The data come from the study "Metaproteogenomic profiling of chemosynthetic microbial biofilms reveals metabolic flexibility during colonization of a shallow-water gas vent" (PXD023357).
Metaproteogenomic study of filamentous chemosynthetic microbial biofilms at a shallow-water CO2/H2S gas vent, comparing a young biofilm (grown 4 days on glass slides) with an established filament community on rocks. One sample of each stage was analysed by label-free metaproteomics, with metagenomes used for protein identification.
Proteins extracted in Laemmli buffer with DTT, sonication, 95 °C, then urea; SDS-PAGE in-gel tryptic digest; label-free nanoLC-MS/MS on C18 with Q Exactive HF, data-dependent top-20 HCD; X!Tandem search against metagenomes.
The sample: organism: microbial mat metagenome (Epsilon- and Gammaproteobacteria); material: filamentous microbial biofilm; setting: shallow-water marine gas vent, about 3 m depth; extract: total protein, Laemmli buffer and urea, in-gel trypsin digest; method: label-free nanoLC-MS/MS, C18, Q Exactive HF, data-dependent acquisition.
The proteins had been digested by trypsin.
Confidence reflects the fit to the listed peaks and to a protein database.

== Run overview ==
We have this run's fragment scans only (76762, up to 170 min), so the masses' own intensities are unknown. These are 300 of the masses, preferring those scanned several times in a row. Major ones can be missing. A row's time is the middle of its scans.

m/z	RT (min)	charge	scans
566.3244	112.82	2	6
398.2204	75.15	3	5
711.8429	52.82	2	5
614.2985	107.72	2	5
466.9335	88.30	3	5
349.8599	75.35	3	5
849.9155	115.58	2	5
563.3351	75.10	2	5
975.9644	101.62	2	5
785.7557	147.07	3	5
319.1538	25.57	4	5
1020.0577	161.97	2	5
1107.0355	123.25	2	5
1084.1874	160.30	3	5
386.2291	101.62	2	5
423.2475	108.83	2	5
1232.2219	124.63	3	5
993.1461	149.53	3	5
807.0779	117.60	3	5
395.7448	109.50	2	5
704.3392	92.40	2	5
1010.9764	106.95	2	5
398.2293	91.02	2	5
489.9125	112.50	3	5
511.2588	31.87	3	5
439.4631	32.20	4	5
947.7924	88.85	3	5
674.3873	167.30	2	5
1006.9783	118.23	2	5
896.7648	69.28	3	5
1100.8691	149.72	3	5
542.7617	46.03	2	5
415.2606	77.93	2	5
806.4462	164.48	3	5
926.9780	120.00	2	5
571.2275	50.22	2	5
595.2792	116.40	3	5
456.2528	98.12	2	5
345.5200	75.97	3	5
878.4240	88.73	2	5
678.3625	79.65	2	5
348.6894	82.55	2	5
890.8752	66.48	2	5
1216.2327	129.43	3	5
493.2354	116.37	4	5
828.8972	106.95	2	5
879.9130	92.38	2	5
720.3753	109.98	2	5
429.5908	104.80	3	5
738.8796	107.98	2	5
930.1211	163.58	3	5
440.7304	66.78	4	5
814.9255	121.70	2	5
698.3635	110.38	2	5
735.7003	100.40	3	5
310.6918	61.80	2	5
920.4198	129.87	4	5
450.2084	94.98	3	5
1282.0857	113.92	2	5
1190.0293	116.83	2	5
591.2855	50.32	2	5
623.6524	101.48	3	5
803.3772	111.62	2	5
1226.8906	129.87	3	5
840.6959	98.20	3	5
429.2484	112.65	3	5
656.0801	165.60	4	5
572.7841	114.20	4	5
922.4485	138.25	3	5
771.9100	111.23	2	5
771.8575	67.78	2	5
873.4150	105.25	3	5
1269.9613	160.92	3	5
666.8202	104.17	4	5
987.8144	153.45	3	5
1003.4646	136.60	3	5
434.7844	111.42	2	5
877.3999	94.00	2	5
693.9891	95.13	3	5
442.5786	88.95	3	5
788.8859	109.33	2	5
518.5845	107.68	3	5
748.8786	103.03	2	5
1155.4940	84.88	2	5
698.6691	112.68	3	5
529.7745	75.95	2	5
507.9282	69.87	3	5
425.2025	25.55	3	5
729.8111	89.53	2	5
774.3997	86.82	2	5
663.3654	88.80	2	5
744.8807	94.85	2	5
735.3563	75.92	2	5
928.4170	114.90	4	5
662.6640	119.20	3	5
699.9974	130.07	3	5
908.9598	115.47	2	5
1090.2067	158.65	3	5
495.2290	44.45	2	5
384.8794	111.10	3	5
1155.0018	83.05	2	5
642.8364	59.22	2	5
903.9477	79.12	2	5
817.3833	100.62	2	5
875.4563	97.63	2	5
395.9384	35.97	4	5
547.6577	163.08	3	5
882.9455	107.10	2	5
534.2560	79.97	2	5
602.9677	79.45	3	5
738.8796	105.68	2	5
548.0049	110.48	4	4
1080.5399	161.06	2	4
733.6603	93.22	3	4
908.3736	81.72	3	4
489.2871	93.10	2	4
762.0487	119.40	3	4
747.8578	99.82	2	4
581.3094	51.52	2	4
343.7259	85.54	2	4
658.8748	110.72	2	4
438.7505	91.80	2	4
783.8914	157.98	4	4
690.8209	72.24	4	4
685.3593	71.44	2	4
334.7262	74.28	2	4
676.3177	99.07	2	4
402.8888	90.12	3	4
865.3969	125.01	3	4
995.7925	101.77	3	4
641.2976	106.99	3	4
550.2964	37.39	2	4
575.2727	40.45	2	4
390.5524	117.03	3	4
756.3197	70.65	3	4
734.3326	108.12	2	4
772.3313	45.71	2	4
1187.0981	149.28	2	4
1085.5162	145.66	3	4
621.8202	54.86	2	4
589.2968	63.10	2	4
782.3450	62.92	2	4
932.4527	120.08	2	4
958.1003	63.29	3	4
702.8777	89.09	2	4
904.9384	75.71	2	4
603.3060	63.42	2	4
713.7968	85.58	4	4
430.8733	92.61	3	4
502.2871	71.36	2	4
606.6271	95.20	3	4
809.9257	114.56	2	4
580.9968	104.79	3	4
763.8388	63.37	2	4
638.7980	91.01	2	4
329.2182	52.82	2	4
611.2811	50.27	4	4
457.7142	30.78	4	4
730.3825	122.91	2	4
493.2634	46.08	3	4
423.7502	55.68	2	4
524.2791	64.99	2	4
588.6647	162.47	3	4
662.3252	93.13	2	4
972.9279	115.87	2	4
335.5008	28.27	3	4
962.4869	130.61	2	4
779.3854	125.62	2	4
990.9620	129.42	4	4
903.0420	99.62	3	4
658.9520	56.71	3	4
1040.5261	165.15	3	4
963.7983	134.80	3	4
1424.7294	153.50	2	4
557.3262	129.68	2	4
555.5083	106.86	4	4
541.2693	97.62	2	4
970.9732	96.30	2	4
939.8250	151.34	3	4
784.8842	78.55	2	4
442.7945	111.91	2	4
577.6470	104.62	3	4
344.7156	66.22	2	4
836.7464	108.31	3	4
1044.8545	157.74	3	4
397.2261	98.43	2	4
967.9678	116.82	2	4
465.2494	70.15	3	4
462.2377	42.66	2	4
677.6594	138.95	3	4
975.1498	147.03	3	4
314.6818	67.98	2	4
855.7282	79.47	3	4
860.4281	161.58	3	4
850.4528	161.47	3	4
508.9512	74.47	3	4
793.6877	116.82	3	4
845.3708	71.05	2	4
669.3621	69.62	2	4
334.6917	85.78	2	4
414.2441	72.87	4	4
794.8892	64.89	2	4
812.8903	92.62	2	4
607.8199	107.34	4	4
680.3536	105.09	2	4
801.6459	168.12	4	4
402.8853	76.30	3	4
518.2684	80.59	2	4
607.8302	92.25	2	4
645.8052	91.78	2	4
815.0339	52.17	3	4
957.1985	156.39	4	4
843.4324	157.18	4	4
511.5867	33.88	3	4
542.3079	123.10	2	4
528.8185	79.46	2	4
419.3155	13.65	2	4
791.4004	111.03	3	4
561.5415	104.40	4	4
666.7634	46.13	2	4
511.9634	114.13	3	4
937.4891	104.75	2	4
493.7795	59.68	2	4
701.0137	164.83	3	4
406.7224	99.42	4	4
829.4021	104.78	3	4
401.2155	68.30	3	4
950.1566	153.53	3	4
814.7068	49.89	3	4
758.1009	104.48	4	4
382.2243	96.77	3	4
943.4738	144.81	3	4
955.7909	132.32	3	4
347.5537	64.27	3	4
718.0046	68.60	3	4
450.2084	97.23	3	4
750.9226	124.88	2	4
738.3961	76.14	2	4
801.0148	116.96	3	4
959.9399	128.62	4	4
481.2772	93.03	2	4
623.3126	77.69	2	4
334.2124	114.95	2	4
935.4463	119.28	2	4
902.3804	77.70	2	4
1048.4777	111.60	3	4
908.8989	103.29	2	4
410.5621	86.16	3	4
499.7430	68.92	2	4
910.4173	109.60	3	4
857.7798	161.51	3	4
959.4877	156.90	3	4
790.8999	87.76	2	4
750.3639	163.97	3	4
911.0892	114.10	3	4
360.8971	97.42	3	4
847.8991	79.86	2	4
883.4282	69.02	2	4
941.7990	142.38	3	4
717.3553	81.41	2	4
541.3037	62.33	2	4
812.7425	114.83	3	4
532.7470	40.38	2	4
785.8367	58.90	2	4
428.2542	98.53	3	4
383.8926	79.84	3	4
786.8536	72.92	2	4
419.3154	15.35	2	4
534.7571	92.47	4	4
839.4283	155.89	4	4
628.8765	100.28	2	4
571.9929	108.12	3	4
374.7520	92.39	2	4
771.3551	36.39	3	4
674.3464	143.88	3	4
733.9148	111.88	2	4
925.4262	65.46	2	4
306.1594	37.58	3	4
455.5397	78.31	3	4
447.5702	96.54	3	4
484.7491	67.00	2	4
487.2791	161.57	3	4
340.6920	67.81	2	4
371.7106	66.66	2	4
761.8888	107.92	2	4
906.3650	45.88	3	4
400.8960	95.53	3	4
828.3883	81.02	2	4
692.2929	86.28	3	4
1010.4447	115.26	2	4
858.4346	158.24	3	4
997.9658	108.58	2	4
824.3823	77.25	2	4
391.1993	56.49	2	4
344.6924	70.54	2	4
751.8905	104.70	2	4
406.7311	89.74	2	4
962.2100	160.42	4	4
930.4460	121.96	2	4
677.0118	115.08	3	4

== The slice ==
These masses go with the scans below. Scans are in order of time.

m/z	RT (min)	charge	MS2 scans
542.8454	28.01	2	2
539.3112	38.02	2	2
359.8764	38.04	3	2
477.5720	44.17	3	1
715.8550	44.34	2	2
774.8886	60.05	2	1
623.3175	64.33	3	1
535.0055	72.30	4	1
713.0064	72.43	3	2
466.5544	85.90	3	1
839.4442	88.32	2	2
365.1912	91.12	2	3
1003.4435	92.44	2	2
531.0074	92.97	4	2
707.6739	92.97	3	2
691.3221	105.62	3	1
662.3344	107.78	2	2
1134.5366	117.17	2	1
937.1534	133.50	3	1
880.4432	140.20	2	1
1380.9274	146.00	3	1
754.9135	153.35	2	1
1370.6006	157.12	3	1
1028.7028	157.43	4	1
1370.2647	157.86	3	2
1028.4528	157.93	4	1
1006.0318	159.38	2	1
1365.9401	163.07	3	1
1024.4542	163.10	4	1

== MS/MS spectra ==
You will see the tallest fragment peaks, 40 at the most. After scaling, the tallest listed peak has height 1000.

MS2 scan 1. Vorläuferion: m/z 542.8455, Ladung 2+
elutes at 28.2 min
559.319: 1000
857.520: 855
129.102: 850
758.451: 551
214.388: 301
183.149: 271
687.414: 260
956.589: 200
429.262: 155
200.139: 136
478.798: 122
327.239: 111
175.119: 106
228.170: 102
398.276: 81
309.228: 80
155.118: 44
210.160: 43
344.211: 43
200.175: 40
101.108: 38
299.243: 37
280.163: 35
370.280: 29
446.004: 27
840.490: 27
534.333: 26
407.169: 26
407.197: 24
Best candidate: KVVAKPVSTR, almost certain
Explained peaks: 175.119 (y1) | 559.319 (y5) | 280.163 (y5++) | 687.414 (y6) | 344.211 (y6++) | 758.451 (y7) | 857.520 (y8) | 429.262 (y8++) | 956.589 (y9) | 478.798 (y9++) | 228.170 (b2) | 327.239 (b3) | 398.276 (b4) | 840.490 (y8-NH3) | 210.160 (b2-H2O) | 309.228 (b3-H2O) | 101.108 (a1) | 200.175 (a2) | 299.243 (a3) | 370.280 (a4) | 534.333 (prec-NH3++) | 200.139 (AK internal)

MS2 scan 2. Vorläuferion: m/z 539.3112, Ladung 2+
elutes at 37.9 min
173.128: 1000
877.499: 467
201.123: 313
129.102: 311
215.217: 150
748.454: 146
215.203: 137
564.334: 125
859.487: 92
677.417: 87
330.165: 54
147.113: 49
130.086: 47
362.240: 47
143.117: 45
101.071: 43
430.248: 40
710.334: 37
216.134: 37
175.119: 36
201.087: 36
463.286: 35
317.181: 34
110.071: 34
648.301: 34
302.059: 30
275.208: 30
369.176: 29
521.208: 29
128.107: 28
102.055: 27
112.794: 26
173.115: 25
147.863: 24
Best candidate: TVEALTTSKK, almost certain
Explained peaks: 147.113 (y1) | 275.208 (y2) | 362.240 (y3) | 463.286 (y4) | 564.334 (y5) | 677.417 (y6) | 748.454 (y7) | 877.499 (y8) | 201.123 (b2) | 330.165 (b3) | 129.102 (y1-H2O) | 130.086 (y1-NH3) | 859.487 (y8-H2O) | 430.248 (y8-H2O++) | 173.128 (a2) | 201.087 (EA internal) | 216.134 (SK internal) | 317.181 (TSK internal) | 102.055 (immonium E)

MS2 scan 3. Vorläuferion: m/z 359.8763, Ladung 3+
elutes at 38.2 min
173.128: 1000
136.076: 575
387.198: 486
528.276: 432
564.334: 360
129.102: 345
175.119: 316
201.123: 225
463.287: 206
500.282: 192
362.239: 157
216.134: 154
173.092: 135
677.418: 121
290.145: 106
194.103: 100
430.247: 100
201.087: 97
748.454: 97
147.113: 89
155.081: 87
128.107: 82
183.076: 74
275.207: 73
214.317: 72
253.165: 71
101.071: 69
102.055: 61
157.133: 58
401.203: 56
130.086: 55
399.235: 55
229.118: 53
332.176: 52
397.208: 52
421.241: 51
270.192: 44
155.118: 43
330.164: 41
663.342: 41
The same neutral mass as scan 2, in a different charge state and at about the same time. Recurring here: scan 2's b3, y1, y2, y3, y4, y5, y6 and y7.
Best candidate: TVEALTTSKK, almost certain
Explained peaks: 147.113 (y1) | 275.207 (y2) | 362.239 (y3) | 463.287 (y4) | 564.334 (y5) | 677.418 (y6) | 748.454 (y7) | 201.123 (b2) | 330.164 (b3) | 401.203 (b4) | 129.102 (y1-H2O) | 130.086 (y1-NH3) | 430.247 (y8-H2O++) | 173.128 (a2) | 102.055 (immonium E)

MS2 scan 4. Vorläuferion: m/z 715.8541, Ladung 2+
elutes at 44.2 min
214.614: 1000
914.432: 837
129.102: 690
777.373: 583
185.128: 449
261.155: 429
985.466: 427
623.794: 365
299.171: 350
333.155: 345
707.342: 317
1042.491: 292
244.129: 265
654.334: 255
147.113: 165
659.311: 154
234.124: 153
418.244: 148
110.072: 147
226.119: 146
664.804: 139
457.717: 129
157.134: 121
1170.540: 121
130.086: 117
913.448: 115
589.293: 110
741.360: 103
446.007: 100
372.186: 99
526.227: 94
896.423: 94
Best candidate: LANFAHSTAEQNK, almost certain
Explained peaks: 147.113 (y1) | 261.155 (y2) | 589.293 (y5) | 777.373 (y7) | 914.432 (y8) | 457.717 (y8++) | 985.466 (y9) | 623.794 (y11++) | 659.311 (y12++) | 185.128 (b2) | 299.171 (b3) | 654.334 (b6) | 741.360 (b7) | 913.448 (b9) | 1042.491 (b10) | 1170.540 (b11) | 129.102 (y1-H2O) | 130.086 (y1-NH3) | 244.129 (y2-NH3) | 372.186 (y3-NH3) | 896.423 (b9-NH3) | 157.134 (a2) | 707.342 (prec-NH3++) | 333.155 (ANF internal) | 110.072 (immonium H)

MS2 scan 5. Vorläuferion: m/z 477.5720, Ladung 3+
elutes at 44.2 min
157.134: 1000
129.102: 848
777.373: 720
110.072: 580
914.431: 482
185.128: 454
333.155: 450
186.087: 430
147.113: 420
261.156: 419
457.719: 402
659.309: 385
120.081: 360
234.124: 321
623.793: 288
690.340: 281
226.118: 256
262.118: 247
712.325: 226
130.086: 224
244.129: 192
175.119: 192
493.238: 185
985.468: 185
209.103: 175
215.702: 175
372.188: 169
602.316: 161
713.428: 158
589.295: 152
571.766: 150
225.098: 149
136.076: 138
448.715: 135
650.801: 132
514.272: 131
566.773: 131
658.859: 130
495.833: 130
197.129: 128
Same neutral mass as scan 4, at another charge and at about the same time. The peaks in common include scan 4's y2, y5, y7, y8, y8++, y9, y11++ and y12++.
Best candidate: LANFAHSTAEQNK, almost certain
Explained peaks: 147.113 (y1) | 261.156 (y2) | 589.295 (y5) | 690.340 (y6) | 777.373 (y7) | 914.431 (y8) | 457.719 (y8++) | 985.468 (y9) | 493.238 (y9++) | 566.773 (y10++) | 623.793 (y11++) | 659.309 (y12++) | 185.128 (b2) | 129.102 (y1-H2O) | 130.086 (y1-NH3) | 244.129 (y2-NH3) | 372.188 (y3-NH3) | 650.801 (y12-NH3++) | 448.715 (b9-NH3++) | 157.134 (a2) | 186.087 (AN internal) | 209.103 (AH internal) | 225.098 (HS internal) | 234.124 (NF-CO internal) | 262.118 (NF internal) | 333.155 (ANF internal) | 110.072 (immonium H) | 120.081 (immonium F)

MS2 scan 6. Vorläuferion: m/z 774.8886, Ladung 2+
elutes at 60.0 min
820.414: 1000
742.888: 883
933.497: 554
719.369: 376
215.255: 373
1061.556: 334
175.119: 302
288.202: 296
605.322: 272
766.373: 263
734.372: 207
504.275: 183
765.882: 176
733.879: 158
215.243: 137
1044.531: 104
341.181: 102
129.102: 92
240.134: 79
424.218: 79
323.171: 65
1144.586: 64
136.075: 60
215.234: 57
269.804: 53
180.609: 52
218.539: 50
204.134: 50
Best candidate: [-17.0265]-QKTM[+15.9949]QLTNTSELR, almost certain
Explained peaks: 175.119 (y1) | 288.202 (y2) | 504.275 (y4) | 605.322 (y5) | 719.369 (y6) | 820.414 (y7) | 933.497 (y8) | 1061.556 (y9) | 240.134 (b2) | 341.181 (b3) | 1044.531 (y9-NH3) | 1144.586 (y10-CH4SO) | 323.171 (b3-H2O) | 424.218 (b4-CH4SO) | 742.888 (prec-CH4SO++) | 765.882 (prec-H2O++) | 766.373 (prec-NH3++)

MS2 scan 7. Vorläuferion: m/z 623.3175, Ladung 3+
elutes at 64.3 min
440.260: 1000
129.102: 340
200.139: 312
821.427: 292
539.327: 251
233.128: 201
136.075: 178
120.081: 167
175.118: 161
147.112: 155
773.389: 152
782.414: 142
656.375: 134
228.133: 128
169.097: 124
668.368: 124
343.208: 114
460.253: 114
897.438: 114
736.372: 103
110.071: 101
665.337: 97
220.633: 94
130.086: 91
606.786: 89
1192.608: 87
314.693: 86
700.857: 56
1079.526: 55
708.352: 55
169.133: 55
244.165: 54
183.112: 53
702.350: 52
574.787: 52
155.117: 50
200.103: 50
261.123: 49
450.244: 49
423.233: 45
Best candidate: PYKAPVPAM[+15.9949]DNEVPPAR, highly likely
Explained peaks: 175.118 (y1) | 343.208 (y3) | 440.260 (y4) | 220.633 (y4++) | 539.327 (y5) | 668.368 (y6) | 782.414 (y7) | 897.438 (y8) | 606.786 (y11++) | 261.123 (b2) | 460.253 (b4) | 656.375 (b6) | 423.233 (y4-NH3) | 574.787 (y11-CH4SO++) | 233.128 (a2) | 169.097 (AP internal) | 200.139 (KA internal) | 136.075 (immonium Y)

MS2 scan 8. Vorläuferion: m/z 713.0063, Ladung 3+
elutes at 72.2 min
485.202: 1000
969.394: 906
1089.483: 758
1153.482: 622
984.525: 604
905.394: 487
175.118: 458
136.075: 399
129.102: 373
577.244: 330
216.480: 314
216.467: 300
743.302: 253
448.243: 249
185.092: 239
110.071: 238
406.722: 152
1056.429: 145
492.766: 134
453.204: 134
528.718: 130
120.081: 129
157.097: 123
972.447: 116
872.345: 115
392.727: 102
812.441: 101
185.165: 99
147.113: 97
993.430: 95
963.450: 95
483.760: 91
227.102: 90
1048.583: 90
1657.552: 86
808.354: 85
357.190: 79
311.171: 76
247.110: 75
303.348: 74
Best candidate: KGHYLNVTAPSPEEM[+15.9949]YER, highly likely
Explained peaks: 175.118 (y1) | 743.302 (y5) | 872.345 (y6) | 969.394 (y7) | 485.202 (y7++) | 1056.429 (y8) | 528.718 (y8++) | 1153.482 (y9) | 577.244 (y9++) | 357.190 (b6++) | 812.441 (b7) | 406.722 (b7++) | 984.525 (b9) | 492.766 (b9++) | 905.394 (y7-CH4SO) | 453.204 (y7-CH4SO++) | 1089.483 (y9-CH4SO) | 448.243 (b8-H2O++) | 483.760 (b9-H2O++) | 157.097 (PS-CO internal) | 185.092 (PS internal) | 227.102 (PE internal) | 110.071 (immonium H) | 136.075 (immonium Y)

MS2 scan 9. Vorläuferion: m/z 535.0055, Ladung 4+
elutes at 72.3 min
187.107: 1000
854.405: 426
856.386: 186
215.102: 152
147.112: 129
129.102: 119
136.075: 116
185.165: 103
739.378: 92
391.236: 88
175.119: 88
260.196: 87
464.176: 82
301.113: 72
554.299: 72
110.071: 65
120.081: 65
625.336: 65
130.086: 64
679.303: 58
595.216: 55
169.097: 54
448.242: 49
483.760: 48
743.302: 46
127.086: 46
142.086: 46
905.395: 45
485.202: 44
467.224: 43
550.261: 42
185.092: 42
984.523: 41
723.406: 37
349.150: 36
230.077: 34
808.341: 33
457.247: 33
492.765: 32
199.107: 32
The same neutral mass as scan 8, in a different charge state and at about the same time. The peaks in common include scan 8's b9, b9++, y1, y5 and y7++.
Best candidate: KGHYLNVTAPSPEEM[+15.9949]YER, highly likely
Explained peaks: 175.119 (y1) | 467.224 (y3) | 743.302 (y5) | 485.202 (y7++) | 457.247 (b8++) | 984.523 (b9) | 492.765 (b9++) | 550.261 (y4-CH4SO) | 679.303 (y5-CH4SO) | 808.341 (y6-CH4SO) | 905.395 (y7-CH4SO) | 169.097 (b2-NH3) | 448.242 (b8-H2O++) | 483.760 (b9-H2O++) | 110.071 (immonium H) | 136.075 (immonium Y)
Likely co-fragmented peptide: DVDNAYMIK/2 at m/z 534.76, with 147.112 (y1) | 215.102 (b2) | 260.196 (y2) | 391.236 (y3) | 554.299 (y4) | 625.336 (y5) | 739.378 (y6) | 854.405 (y7)

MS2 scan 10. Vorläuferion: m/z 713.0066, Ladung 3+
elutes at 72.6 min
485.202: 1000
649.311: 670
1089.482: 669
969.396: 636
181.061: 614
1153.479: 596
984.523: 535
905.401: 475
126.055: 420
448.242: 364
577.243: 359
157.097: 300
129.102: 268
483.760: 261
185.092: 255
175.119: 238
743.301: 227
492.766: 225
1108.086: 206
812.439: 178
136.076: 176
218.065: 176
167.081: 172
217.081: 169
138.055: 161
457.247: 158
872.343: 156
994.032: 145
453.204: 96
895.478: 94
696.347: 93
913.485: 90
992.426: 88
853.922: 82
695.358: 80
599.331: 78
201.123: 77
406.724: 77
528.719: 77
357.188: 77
The same precursor as scan 8 and at about the same time. The peaks in common include scan 8's y1, y5, y6, y7, y7++, y8++, y9 and y9++.
Best candidate: KGHYLNVTAPSPEEM[+15.9949]YER, almost certain
Explained peaks: 175.119 (y1) | 743.301 (y5) | 872.343 (y6) | 969.396 (y7) | 485.202 (y7++) | 528.719 (y8++) | 1153.479 (y9) | 577.243 (y9++) | 599.331 (b5) | 357.188 (b6++) | 812.439 (b7) | 406.724 (b7++) | 913.485 (b8) | 457.247 (b8++) | 984.523 (b9) | 492.766 (b9++) | 905.401 (y7-CH4SO) | 453.204 (y7-CH4SO++) | 992.426 (y8-CH4SO) | 1089.482 (y9-CH4SO) | 695.358 (b6-H2O) | 696.347 (b6-NH3) | 895.478 (b8-H2O) | 448.242 (b8-H2O++) | 483.760 (b9-H2O++) | 157.097 (PS-CO internal) | 167.081 (PS-H2O internal) | 185.092 (PS internal) | 201.123 (VT internal) | 136.076 (immonium Y)

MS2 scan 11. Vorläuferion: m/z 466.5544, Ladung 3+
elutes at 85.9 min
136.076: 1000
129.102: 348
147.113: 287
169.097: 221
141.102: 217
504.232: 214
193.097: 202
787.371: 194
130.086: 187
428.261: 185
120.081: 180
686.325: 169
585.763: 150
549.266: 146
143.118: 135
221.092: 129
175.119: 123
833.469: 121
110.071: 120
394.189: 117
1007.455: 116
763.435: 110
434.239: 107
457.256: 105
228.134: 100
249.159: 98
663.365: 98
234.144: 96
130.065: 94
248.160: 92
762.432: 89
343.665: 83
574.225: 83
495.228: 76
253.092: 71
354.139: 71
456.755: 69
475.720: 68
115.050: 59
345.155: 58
Best candidate: GGLYGYTHDWTK, almost certain
Explained peaks: 147.113 (y1) | 248.160 (y2) | 434.239 (y3) | 549.266 (y4) | 686.325 (y5) | 343.665 (y5++) | 787.371 (y6) | 394.189 (y6++) | 475.720 (y7++) | 1007.455 (y8) | 504.232 (y8++) | 585.763 (y9++) | 115.050 (b2) | 228.134 (b3) | 129.102 (y1-H2O) | 130.086 (y1-NH3) | 495.228 (y8-H2O++) | 193.097 (YG-CO internal) | 221.092 (YG internal) | 253.092 (HD internal) | 354.139 (THD internal) | 110.071 (immonium H) | 136.076 (immonium Y)

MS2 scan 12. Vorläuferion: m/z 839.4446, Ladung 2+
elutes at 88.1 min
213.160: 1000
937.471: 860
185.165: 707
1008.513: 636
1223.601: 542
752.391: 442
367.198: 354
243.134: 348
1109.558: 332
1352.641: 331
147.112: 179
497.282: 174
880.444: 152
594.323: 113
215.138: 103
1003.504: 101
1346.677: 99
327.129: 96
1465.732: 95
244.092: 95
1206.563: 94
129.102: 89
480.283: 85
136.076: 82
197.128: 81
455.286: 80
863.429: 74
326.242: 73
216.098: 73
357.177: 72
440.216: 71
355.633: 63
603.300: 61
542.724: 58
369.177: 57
Best candidate: LVIENTAGQGTNLGYK, almost certain
Explained peaks: 147.112 (y1) | 367.198 (y3) | 480.283 (y4) | 594.323 (y5) | 752.391 (y7) | 880.444 (y8) | 937.471 (y9) | 1008.513 (y10) | 1109.558 (y11) | 1223.601 (y12) | 1352.641 (y13) | 1465.732 (y14) | 213.160 (b2) | 326.242 (b3) | 455.286 (b4) | 129.102 (y1-H2O) | 863.429 (y8-NH3) | 1206.563 (y12-NH3) | 603.300 (y12-H2O++) | 185.165 (a2) | 215.138 (IE-CO internal) | 216.098 (NT internal) | 243.134 (IE internal) | 244.092 (EN internal) | 357.177 (IEN internal) | 136.076 (immonium Y)

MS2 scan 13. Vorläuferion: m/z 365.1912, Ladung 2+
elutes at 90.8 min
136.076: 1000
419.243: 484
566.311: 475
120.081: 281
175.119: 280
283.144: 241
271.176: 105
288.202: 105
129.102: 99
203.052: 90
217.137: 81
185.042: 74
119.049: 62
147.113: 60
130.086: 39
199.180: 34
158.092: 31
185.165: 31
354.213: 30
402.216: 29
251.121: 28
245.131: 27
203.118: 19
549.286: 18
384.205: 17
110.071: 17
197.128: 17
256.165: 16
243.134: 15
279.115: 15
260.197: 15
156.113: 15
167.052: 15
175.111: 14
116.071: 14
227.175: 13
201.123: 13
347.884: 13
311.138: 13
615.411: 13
Best candidate: unknown

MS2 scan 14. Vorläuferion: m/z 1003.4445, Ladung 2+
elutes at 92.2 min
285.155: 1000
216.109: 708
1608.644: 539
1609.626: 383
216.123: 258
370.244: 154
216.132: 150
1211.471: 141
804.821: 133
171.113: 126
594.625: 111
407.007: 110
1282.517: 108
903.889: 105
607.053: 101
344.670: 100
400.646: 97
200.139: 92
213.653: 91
Best candidate: no confident match

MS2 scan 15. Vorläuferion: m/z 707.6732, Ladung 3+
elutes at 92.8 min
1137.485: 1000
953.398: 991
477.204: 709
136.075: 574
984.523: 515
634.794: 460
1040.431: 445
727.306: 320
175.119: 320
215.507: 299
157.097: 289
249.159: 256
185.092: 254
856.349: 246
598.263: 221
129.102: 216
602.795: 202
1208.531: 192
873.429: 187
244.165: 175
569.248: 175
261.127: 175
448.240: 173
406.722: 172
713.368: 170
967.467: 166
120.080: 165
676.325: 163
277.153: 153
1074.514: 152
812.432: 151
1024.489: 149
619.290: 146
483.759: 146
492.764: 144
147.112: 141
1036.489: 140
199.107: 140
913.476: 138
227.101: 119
Compared with scan 9, the neutral mass is about 16.00 Da lighter. Shared peaks include scan 9's b9, b9++ and y1. Moved by the same mass, divided by the ion's charge: scan 9's y5 to 727.306, y7++ to 477.204.
Best candidate: KGHYLNVTAPSPEEMYER, almost certain
Explained peaks: 175.119 (y1) | 598.263 (y4) | 727.306 (y5) | 856.349 (y6) | 953.398 (y7) | 477.204 (y7++) | 1040.431 (y8) | 1137.485 (y9) | 569.248 (y9++) | 1208.531 (y10) | 713.368 (b6) | 812.432 (b7) | 406.722 (b7++) | 913.476 (b8) | 984.523 (b9) | 492.764 (b9++) | 448.240 (b8-H2O++) | 483.759 (b9-H2O++) | 157.097 (PS-CO internal) | 185.092 (PS internal) | 199.107 (PE-CO internal) | 227.101 (PE internal) | 249.159 (YL-CO internal) | 277.153 (YL internal) | 136.075 (immonium Y)

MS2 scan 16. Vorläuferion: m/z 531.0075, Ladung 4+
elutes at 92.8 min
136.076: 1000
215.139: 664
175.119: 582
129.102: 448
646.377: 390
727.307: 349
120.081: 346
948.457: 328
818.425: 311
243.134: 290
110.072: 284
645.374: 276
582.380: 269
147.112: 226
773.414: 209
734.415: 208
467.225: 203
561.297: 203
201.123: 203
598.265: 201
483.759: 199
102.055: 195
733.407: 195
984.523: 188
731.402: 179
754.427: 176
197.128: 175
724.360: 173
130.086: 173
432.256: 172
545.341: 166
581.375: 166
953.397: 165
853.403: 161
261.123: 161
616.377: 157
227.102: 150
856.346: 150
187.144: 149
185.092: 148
The same neutral mass as scan 15, in a different charge state and at about the same time. Recurring here: that scan's b9, y1, y4, y5, y6 and y7.
Best candidate: KGHYLNVTAPSPEEMYER, highly likely
Explained peaks: 175.119 (y1) | 467.225 (y3) | 598.265 (y4) | 727.307 (y5) | 856.346 (y6) | 953.397 (y7) | 984.523 (b9) | 483.759 (b9-H2O++) | 102.055 (immonium E) | 110.072 (immonium H) | 136.076 (immonium Y)

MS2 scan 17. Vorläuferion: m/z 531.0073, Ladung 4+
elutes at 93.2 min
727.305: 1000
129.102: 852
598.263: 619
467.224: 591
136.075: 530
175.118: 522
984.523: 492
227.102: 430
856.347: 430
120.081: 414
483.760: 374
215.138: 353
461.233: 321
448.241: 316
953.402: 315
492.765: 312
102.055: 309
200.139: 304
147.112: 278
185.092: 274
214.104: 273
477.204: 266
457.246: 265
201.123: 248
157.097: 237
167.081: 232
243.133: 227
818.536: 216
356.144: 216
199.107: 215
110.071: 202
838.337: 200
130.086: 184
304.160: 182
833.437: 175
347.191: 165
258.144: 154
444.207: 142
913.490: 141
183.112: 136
Same precursor as scan 16 and at about the same time. Recurring here: scan 16's b9, y1, y3, y4, y5, y6 and y7.
Best candidate: KGHYLNVTAPSPEEMYER, almost certain
Explained peaks: 175.118 (y1) | 304.160 (y2) | 467.224 (y3) | 598.263 (y4) | 727.305 (y5) | 856.347 (y6) | 953.402 (y7) | 477.204 (y7++) | 913.490 (b8) | 457.246 (b8++) | 984.523 (b9) | 492.765 (b9++) | 838.337 (y6-H2O) | 448.241 (b8-H2O++) | 483.760 (b9-H2O++) | 157.097 (PS-CO internal) | 167.081 (PS-H2O internal) | 183.112 (VT-H2O internal) | 185.092 (PS internal) | 199.107 (PE-CO internal) | 201.123 (VT internal) | 227.102 (PE internal) | 356.144 (PEE internal) | 102.055 (immonium E) | 110.071 (immonium H) | 136.075 (immonium Y)

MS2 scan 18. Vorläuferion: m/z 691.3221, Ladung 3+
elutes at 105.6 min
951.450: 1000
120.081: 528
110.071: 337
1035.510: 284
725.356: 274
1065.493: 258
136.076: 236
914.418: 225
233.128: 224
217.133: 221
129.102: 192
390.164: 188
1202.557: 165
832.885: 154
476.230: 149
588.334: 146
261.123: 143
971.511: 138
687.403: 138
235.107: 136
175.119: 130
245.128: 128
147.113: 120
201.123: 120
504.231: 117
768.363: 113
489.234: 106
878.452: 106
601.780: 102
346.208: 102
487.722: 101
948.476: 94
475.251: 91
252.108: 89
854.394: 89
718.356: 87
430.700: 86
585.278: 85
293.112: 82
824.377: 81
Best candidate: FPYEVYAHNPESNTTFR, almost certain
Explained peaks: 175.119 (y1) | 725.356 (y6) | 854.394 (y7) | 951.450 (y8) | 476.230 (y8++) | 1065.493 (y9) | 1202.557 (y10) | 601.780 (y10++) | 768.363 (y13++) | 832.885 (y14++) | 914.418 (y15++) | 245.128 (b2) | 504.231 (b8++) | 824.377 (y14-NH3++) | 217.133 (a2) | 233.128 (PY-CO internal) | 252.108 (HN internal) | 261.123 (PY internal) | 293.112 (YE internal) | 390.164 (PYE internal) | 489.234 (PYEV internal) | 110.071 (immonium H) | 120.081 (immonium F) | 136.076 (immonium Y)
Likely co-fragmented peptide: FSISNM[+15.9949]VIEAGAK/2 at m/z 691.85, with 147.113 (y1) | 235.107 (b2) | 346.208 (y4) | 475.251 (y5) | 588.334 (y6) | 687.403 (y7) | 948.476 (y9) | 1035.510 (y10)

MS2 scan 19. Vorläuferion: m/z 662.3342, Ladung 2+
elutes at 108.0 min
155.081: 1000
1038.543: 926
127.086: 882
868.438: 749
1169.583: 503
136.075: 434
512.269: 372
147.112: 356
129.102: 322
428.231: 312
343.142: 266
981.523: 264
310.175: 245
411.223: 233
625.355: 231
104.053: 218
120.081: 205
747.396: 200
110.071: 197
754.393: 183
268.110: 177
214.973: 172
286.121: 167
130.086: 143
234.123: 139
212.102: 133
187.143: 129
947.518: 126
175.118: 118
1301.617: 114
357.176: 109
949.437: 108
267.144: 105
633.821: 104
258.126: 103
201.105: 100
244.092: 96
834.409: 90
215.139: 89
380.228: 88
Best candidate: GPMGINELTTYK, almost certain
Explained peaks: 147.112 (y1) | 310.175 (y2) | 411.223 (y3) | 512.269 (y4) | 625.355 (y5) | 754.393 (y6) | 868.438 (y7) | 981.523 (y8) | 1038.543 (y9) | 1169.583 (y10) | 633.821 (y11++) | 155.081 (b2) | 286.121 (b3) | 343.142 (b4) | 129.102 (y1-H2O) | 130.086 (y1-NH3) | 268.110 (b3-H2O) | 127.086 (a2) | 258.126 (a3) | 187.143 (LT-CO internal) | 215.139 (LT internal) | 244.092 (NE internal) | 357.176 (INE internal) | 104.053 (immonium M) | 136.075 (immonium Y)

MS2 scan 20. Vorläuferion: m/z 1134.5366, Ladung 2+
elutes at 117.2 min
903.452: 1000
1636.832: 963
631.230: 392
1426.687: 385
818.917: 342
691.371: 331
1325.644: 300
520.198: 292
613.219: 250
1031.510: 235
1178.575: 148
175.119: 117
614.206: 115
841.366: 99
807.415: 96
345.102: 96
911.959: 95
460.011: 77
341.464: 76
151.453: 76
Best candidate: N[+0.9840]GGDTGQPITFFQPDSETAKR at M+1, highly likely
Explained peaks: 175.119 (y1) | 691.371 (y6) | 903.452 (y8) | 1031.510 (y9) | 1178.575 (y10) | 1325.644 (y11) | 1426.687 (y12) | 1636.832 (y14) | 818.917 (y14++) | 345.102 (b4) | 631.230 (b7) | 841.366 (b9) | 613.219 (b7-H2O) | 614.206 (b7-NH3)

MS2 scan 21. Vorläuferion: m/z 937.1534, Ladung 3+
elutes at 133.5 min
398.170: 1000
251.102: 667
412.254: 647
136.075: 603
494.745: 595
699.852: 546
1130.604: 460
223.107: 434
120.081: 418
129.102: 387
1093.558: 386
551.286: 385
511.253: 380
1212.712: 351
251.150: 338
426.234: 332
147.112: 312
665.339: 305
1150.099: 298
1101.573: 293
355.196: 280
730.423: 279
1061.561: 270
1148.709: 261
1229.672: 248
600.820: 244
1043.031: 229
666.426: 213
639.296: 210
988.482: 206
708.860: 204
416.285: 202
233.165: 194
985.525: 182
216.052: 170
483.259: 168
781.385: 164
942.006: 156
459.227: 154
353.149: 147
Best candidate: SYFIITDSGGVQEEAPSLGKPVLVM[+15.9949]R, highly likely
Explained peaks: 730.423 (y6) | 1212.712 (y11) | 942.006 (y18++) | 985.525 (y19++) | 1043.031 (y20++) | 1093.558 (y21++) | 1150.099 (y22++) | 251.102 (b2) | 398.170 (b3) | 511.253 (b4) | 666.426 (y6-CH4SO) | 1148.709 (y11-CH4SO) | 1061.561 (y21-CH4SO++) | 223.107 (a2) | 483.259 (a4) | 355.196 (PSLG internal) | 120.081 (immonium F) | 136.075 (immonium Y)

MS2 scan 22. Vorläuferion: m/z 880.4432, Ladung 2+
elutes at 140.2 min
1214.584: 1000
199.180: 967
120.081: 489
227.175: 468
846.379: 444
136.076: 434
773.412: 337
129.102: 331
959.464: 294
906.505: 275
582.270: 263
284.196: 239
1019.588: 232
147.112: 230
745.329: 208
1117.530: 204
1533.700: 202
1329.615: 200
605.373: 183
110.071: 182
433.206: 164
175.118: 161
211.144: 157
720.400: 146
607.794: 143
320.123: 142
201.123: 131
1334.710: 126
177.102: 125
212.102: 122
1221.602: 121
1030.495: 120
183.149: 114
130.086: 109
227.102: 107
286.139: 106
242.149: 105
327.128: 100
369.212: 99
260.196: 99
Best candidate: LIGFDPSAITYC[+57.0215]QFK, almost certain
Explained peaks: 147.112 (y1) | 582.270 (y4) | 745.329 (y5) | 846.379 (y6) | 959.464 (y7) | 1030.495 (y8) | 1117.530 (y9) | 1214.584 (y10) | 607.794 (y10++) | 1329.615 (y11) | 1533.700 (y13) | 227.175 (b2) | 284.196 (b3) | 129.102 (y1-H2O) | 130.086 (y1-NH3) | 199.180 (a2) | 320.123 (GFD internal) | 369.212 (PSAI internal) | 433.206 (IGFD internal) | 120.081 (immonium F) | 136.076 (immonium Y)

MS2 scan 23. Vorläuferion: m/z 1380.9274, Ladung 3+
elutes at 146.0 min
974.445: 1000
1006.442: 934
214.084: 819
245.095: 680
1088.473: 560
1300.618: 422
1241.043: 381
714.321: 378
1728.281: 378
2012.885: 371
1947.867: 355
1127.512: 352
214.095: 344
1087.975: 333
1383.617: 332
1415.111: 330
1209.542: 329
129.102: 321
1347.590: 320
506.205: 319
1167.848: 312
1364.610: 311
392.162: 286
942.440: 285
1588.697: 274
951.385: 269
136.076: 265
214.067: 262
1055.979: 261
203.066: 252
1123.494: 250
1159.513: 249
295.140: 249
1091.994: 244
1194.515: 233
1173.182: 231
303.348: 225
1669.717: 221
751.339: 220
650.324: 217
Best candidate: GVDSSNPM[+15.9949]FNTFANYYAAYPYYSHGMWFITQM[+31.9898]YR, less likely; or GVDSSNPM[+15.9949]FNTFANYYAAYPYYSHGMW[+31.9898]FITQMYR, less likely; or GVDSSNPM[+15.9949]FNTFANYYAAYPYYSHGM[+31.9898]WFITQMYR, less likely
The doubt is over which residue is modified.
Explained peaks for the leading candidate: 1364.610 (y10) | 751.339 (y11++) | 1588.697 (y12) | 1006.442 (y15++) | 1087.975 (y16++) | 1123.494 (y17++) | 951.385 (b9) | 1159.513 (y8-NH3) | 1347.590 (y10-NH3) | 129.102 (a2) | 392.162 (PM[+15.9949]F internal) | 506.205 (NPM[+15.9949]F internal) | 136.076 (immonium Y) | 1088.473 (y16++ iso1)

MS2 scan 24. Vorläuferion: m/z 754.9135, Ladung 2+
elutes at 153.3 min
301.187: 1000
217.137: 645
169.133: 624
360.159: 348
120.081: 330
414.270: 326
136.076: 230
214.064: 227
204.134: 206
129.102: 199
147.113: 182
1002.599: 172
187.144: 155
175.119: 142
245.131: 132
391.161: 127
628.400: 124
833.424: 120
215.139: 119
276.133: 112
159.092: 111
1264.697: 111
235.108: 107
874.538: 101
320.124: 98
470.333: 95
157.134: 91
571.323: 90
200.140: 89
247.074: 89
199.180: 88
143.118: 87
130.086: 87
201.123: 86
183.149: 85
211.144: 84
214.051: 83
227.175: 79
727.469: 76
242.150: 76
Best candidate: LMDFGAFVTILPGK, about even; or IMDFGAFVTILPGK, about even
Mass alone cannot separate the I and L versions.
Explained peaks for the leading candidate: 147.113 (y1) | 204.134 (y2) | 301.187 (y3) | 414.270 (y4) | 628.400 (y6) | 727.469 (y7) | 874.538 (y8) | 1002.599 (y10) | 1264.697 (y12) | 245.131 (b2) | 360.159 (b3) | 129.102 (y1-H2O) | 130.086 (y1-NH3) | 217.137 (a2) | 183.149 (LP-CO internal) | 187.144 (TI-CO internal) | 199.180 (IL-CO internal) | 201.123 (VT internal) | 211.144 (LP internal) | 215.139 (TI internal) | 227.175 (IL internal) | 247.074 (MD internal) | 276.133 (FGA internal) | 320.124 (DFG internal) | 391.161 (DFGA internal) | 120.081 (immonium F)

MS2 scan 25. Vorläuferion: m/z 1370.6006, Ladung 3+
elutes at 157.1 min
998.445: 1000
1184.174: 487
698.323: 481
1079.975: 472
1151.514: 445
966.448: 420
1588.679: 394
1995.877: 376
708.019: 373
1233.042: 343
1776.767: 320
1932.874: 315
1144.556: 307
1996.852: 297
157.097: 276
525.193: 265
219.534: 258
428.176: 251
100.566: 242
Best candidate: GVDSSNPMFNTFANYYAAYPYYSHGM[+15.9949]WFITQMYR at M+1, about even
Explained peaks: 698.323 (y5) | 1144.556 (y8) | 1995.877 (y15) | 998.445 (y15++) | 1079.975 (y16++) | 157.097 (b2) | 966.448 (y15-CH4SO++) | 428.176 (b5-H2O)

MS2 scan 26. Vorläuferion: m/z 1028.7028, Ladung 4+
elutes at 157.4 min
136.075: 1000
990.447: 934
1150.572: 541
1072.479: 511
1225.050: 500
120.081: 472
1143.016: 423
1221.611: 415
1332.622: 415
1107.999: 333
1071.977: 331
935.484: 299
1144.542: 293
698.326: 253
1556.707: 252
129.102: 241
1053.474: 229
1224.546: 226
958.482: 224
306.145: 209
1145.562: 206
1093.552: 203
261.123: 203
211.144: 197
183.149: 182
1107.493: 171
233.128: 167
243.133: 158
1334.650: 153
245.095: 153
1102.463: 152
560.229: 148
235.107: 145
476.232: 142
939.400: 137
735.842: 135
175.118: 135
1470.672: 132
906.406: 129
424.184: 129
Best candidate: GVDSSNPM[+15.9949]FNTFANYYAAYPYYSHGMWFITQMYR at M+3, more likely than not; or GVDSSNP[+15.9949]MFNTFANYYAAYPYYSHGMWFITQMYR at M+3, less likely
The doubt is over which residue is modified.
Explained peaks for the leading candidate: 175.118 (y1) | 698.326 (y5) | 958.482 (y7) | 1332.622 (y10) | 1556.707 (y12) | 990.447 (y15++) | 1071.977 (y16++) | 1107.493 (y17++) | 1143.016 (y18++) | 1224.546 (y19++) | 1053.474 (y25+++) | 560.229 (b6) | 129.102 (a2) | 233.128 (YP-CO internal) | 235.107 (YA internal) | 245.095 (PM[+15.9949] internal) | 261.123 (YP internal) | 306.145 (YAA internal) | 424.184 (YPY internal) | 120.081 (immonium F) | 136.075 (immonium Y) | 1072.479 (y16++ iso1) | 1107.999 (y17++ iso1) | 1225.050 (y19++ iso1)

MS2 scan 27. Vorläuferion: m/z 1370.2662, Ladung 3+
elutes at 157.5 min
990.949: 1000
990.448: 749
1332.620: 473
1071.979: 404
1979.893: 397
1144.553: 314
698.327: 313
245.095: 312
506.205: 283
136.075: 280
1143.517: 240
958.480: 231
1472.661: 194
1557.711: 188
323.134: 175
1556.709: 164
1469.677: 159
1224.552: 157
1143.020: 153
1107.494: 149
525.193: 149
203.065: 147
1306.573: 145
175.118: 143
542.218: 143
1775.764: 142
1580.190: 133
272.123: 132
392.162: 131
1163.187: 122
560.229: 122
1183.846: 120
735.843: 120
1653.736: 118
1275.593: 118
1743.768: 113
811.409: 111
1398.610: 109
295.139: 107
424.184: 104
Best candidate: GVDSSNPM[+15.9949]FNTFANYYAAYPYYSHGMWFITQMYR, almost certain
Explained peaks: 175.118 (y1) | 698.327 (y5) | 811.409 (y6) | 958.480 (y7) | 1144.553 (y8) | 1275.593 (y9) | 1332.620 (y10) | 1469.677 (y11) | 1556.709 (y12) | 1979.893 (y15) | 990.448 (y15++) | 1071.979 (y16++) | 1107.494 (y17++) | 1143.020 (y18++) | 1224.552 (y19++) | 1398.610 (y22++) | 272.123 (b3) | 560.229 (b6) | 542.218 (b6-H2O) | 203.065 (DS internal) | 245.095 (PM[+15.9949] internal) | 392.162 (PM[+15.9949]F internal) | 424.184 (YPY internal) | 506.205 (NPM[+15.9949]F internal) | 136.075 (immonium Y) | 990.949 (y15++ iso1) | 1143.517 (y18++ iso1) | 1557.711 (y12 iso1)

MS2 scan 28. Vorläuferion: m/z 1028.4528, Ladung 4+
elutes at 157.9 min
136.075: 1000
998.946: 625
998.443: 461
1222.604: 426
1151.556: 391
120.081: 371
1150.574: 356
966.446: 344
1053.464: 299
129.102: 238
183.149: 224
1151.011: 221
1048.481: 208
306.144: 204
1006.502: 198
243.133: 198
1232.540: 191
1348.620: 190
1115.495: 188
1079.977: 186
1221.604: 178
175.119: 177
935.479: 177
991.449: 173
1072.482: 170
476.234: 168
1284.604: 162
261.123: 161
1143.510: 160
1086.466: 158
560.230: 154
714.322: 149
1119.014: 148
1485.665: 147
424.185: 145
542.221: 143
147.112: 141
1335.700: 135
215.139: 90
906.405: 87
Best candidate: GVDSSNPMFNTFANYYAAYPYYSHGMWFITQM[+15.9949]YR at M+2, highly likely
Explained peaks: 175.119 (y1) | 714.322 (y5) | 1348.620 (y10) | 1485.665 (y11) | 998.443 (y15++) | 1079.977 (y16++) | 1115.495 (y17++) | 1151.011 (y18++) | 1232.540 (y19++) | 560.230 (b6) | 966.446 (y15-CH4SO++) | 1119.014 (y18-CH4SO++) | 542.221 (b6-H2O) | 129.102 (a2) | 215.139 (IT internal) | 261.123 (YP internal) | 306.144 (YAA internal) | 424.185 (YPY internal) | 120.081 (immonium F) | 136.075 (immonium Y) | 998.946 (y15++ iso1)

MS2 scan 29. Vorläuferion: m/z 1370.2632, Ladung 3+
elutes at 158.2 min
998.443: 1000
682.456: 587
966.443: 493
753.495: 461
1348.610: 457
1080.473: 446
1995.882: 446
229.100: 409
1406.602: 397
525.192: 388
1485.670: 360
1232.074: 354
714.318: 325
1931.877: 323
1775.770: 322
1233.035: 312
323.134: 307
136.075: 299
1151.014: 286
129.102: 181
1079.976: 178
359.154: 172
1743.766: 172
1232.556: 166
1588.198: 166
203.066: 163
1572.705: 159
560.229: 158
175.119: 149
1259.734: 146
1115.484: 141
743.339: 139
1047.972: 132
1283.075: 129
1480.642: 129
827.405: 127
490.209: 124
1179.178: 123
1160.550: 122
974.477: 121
Best candidate: GVDSSNPMFNTFANYYAAYPYYSHGMWFITQM[+15.9949]YR, highly likely
Explained peaks: 175.119 (y1) | 714.318 (y5) | 827.405 (y6) | 974.477 (y7) | 1160.550 (y8) | 1348.610 (y10) | 1485.670 (y11) | 743.339 (y11++) | 1572.705 (y12) | 1995.882 (y15) | 998.443 (y15++) | 1079.976 (y16++) | 1115.484 (y17++) | 1151.014 (y18++) | 1406.602 (y22++) | 359.154 (b4) | 560.229 (b6) | 1931.877 (y15-CH4SO) | 966.443 (y15-CH4SO++) | 1047.972 (y16-CH4SO++) | 129.102 (a2) | 203.066 (DS internal) | 229.100 (PM internal) | 490.209 (NPMF internal) | 136.075 (immonium Y) | 1080.473 (y16++ iso1)

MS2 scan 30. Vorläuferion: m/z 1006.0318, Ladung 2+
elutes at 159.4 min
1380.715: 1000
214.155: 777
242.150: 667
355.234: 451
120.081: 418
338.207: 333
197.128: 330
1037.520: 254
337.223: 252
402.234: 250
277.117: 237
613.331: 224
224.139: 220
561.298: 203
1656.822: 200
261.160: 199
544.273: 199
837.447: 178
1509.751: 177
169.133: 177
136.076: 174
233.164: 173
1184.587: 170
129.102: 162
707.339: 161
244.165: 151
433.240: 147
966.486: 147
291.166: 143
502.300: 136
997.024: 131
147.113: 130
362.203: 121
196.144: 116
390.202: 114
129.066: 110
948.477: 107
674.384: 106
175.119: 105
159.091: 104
Best candidate: QILFEPVFAEYIQAASGK, almost certain
Explained peaks: 147.113 (y1) | 291.166 (y3) | 362.203 (y4) | 433.240 (y5) | 561.298 (y6) | 674.384 (y7) | 837.447 (y8) | 966.486 (y9) | 1037.520 (y10) | 1184.587 (y11) | 1380.715 (y13) | 1509.751 (y14) | 1656.822 (y15) | 242.150 (b2) | 355.234 (b3) | 502.300 (b4) | 129.102 (y1-H2O) | 544.273 (y6-NH3) | 948.477 (y9-H2O) | 224.139 (b2-H2O) | 337.223 (b3-H2O) | 338.207 (b3-NH3) | 613.331 (b5-H2O) | 214.155 (a2) | 997.024 (prec-H2O++) | 169.133 (PV-CO internal) | 197.128 (PV internal) | 233.164 (LF-CO internal) | 261.160 (LF internal) | 277.117 (FE internal) | 390.202 (LFE internal) | 707.339 (PVFAEY internal) | 120.081 (immonium F) | 136.076 (immonium Y)

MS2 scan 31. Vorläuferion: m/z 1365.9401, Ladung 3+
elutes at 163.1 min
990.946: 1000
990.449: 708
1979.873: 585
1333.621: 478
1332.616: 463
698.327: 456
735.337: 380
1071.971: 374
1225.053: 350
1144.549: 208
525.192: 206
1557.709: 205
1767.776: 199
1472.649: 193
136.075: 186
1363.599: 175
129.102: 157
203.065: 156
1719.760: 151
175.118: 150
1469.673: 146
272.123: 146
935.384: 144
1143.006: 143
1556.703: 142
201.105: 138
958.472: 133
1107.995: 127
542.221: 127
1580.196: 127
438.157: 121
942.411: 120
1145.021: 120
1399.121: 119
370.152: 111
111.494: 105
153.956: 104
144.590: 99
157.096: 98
Best candidate: GVDSSNPMFNTFAN[+0.9840]YYAAYPYYSHGMWFITQMYR at M+2, more likely than not; or GVDSSNPMFNTFANYYAAYPYYSHGMWFITQMYR at M+3, less likely
The extra dalton could be deamidation or an isotope peak.
Explained peaks for the leading candidate: 175.118 (y1) | 698.327 (y5) | 958.472 (y7) | 1144.549 (y8) | 1332.616 (y10) | 1469.673 (y11) | 735.337 (y11++) | 1556.703 (y12) | 1719.760 (y13) | 1979.873 (y15) | 990.449 (y15++) | 1071.971 (y16++) | 1143.006 (y18++) | 1363.599 (y21++) | 1399.121 (y22++) | 1472.649 (y23++) | 1580.196 (y25++) | 1767.776 (y28++) | 157.096 (b2) | 272.123 (b3) | 935.384 (b9) | 542.221 (b6-H2O) | 129.102 (a2) | 203.065 (DS internal) | 136.075 (immonium Y) | 990.946 (y15++ iso1) | 1333.621 (y10 iso1) | 1557.709 (y12 iso1)

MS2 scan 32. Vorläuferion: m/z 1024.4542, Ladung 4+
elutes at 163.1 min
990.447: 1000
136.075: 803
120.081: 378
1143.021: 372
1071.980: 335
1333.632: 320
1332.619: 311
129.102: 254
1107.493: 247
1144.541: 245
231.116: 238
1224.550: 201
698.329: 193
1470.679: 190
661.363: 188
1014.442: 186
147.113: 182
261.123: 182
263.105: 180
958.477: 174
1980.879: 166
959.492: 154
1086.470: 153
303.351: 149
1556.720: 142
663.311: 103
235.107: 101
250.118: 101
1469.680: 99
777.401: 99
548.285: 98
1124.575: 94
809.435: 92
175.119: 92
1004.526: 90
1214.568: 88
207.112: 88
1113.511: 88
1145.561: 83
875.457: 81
Best candidate: GVDSSNPMFNTFANYYAAYPYYSHGMWFITQMYR at M+2, highly likely
Explained peaks: 175.119 (y1) | 698.329 (y5) | 958.477 (y7) | 1332.619 (y10) | 1469.680 (y11) | 1556.720 (y12) | 990.447 (y15++) | 1071.980 (y16++) | 1107.493 (y17++) | 1143.021 (y18++) | 1224.550 (y19++) | 129.102 (a2) | 207.112 (YA-CO internal) | 235.107 (YA internal) | 261.123 (YP internal) | 548.285 (WFIT internal) | 120.081 (immonium F) | 136.075 (immonium Y) | 1333.632 (y10 iso1) | 1470.679 (y11 iso1)

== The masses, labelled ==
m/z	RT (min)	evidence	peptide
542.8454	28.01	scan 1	KVVAKPVSTR
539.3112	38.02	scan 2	TVEALTTSKK
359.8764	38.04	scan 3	TVEALTTSKK
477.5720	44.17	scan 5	LANFAHSTAEQNK
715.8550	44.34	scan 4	LANFAHSTAEQNK
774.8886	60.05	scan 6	[-17.0265]-QKTM[+15.9949]QLTNTSELR
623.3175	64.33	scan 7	PYKAPVPAM[+15.9949]DNEVPPAR
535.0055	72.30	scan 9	KGHYLNVTAPSPEEM[+15.9949]YER
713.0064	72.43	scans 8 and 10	KGHYLNVTAPSPEEM[+15.9949]YER
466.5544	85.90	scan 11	GGLYGYTHDWTK
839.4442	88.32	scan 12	LVIENTAGQGTNLGYK
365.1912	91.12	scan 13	no label
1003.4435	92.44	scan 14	no label
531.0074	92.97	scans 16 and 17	KGHYLNVTAPSPEEMYER
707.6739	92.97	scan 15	KGHYLNVTAPSPEEMYER
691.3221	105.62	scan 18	FPYEVYAHNPESNTTFR
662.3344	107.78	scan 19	GPMGINELTTYK
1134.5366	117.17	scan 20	N[+0.9840]GGDTGQPITFFQPDSETAKR at M+1
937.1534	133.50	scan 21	SYFIITDSGGVQEEAPSLGKPVLVM[+15.9949]R
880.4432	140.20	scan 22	LIGFDPSAITYC[+57.0215]QFK
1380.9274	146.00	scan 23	GVDSSNPM[+15.9949]FNTFANYYAAYPYYSHGMWFITQM[+31.9898]YR (only a guess)
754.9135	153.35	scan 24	LMDFGAFVTILPGK (I or L uncertain)
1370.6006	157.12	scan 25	GVDSSNPMFNTFANYYAAYPYYSHGM[+15.9949]WFITQMYR at M+1 (uncertain)
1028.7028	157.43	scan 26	GVDSSNPM[+15.9949]FNTFANYYAAYPYYSHGMWFITQMYR at M+3 (site uncertain)
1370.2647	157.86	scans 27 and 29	GVDSSNPM[+15.9949]FNTFANYYAAYPYYSHGMWFITQMYR
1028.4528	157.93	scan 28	GVDSSNPMFNTFANYYAAYPYYSHGMWFITQM[+15.9949]YR at M+2
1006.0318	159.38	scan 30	QILFEPVFAEYIQAASGK
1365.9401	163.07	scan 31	GVDSSNPMFNTFAN[+0.9840]YYAAYPYYSHGMWFITQMYR at M+2 (uncertain)
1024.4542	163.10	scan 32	GVDSSNPMFNTFANYYAAYPYYSHGMWFITQMYR at M+2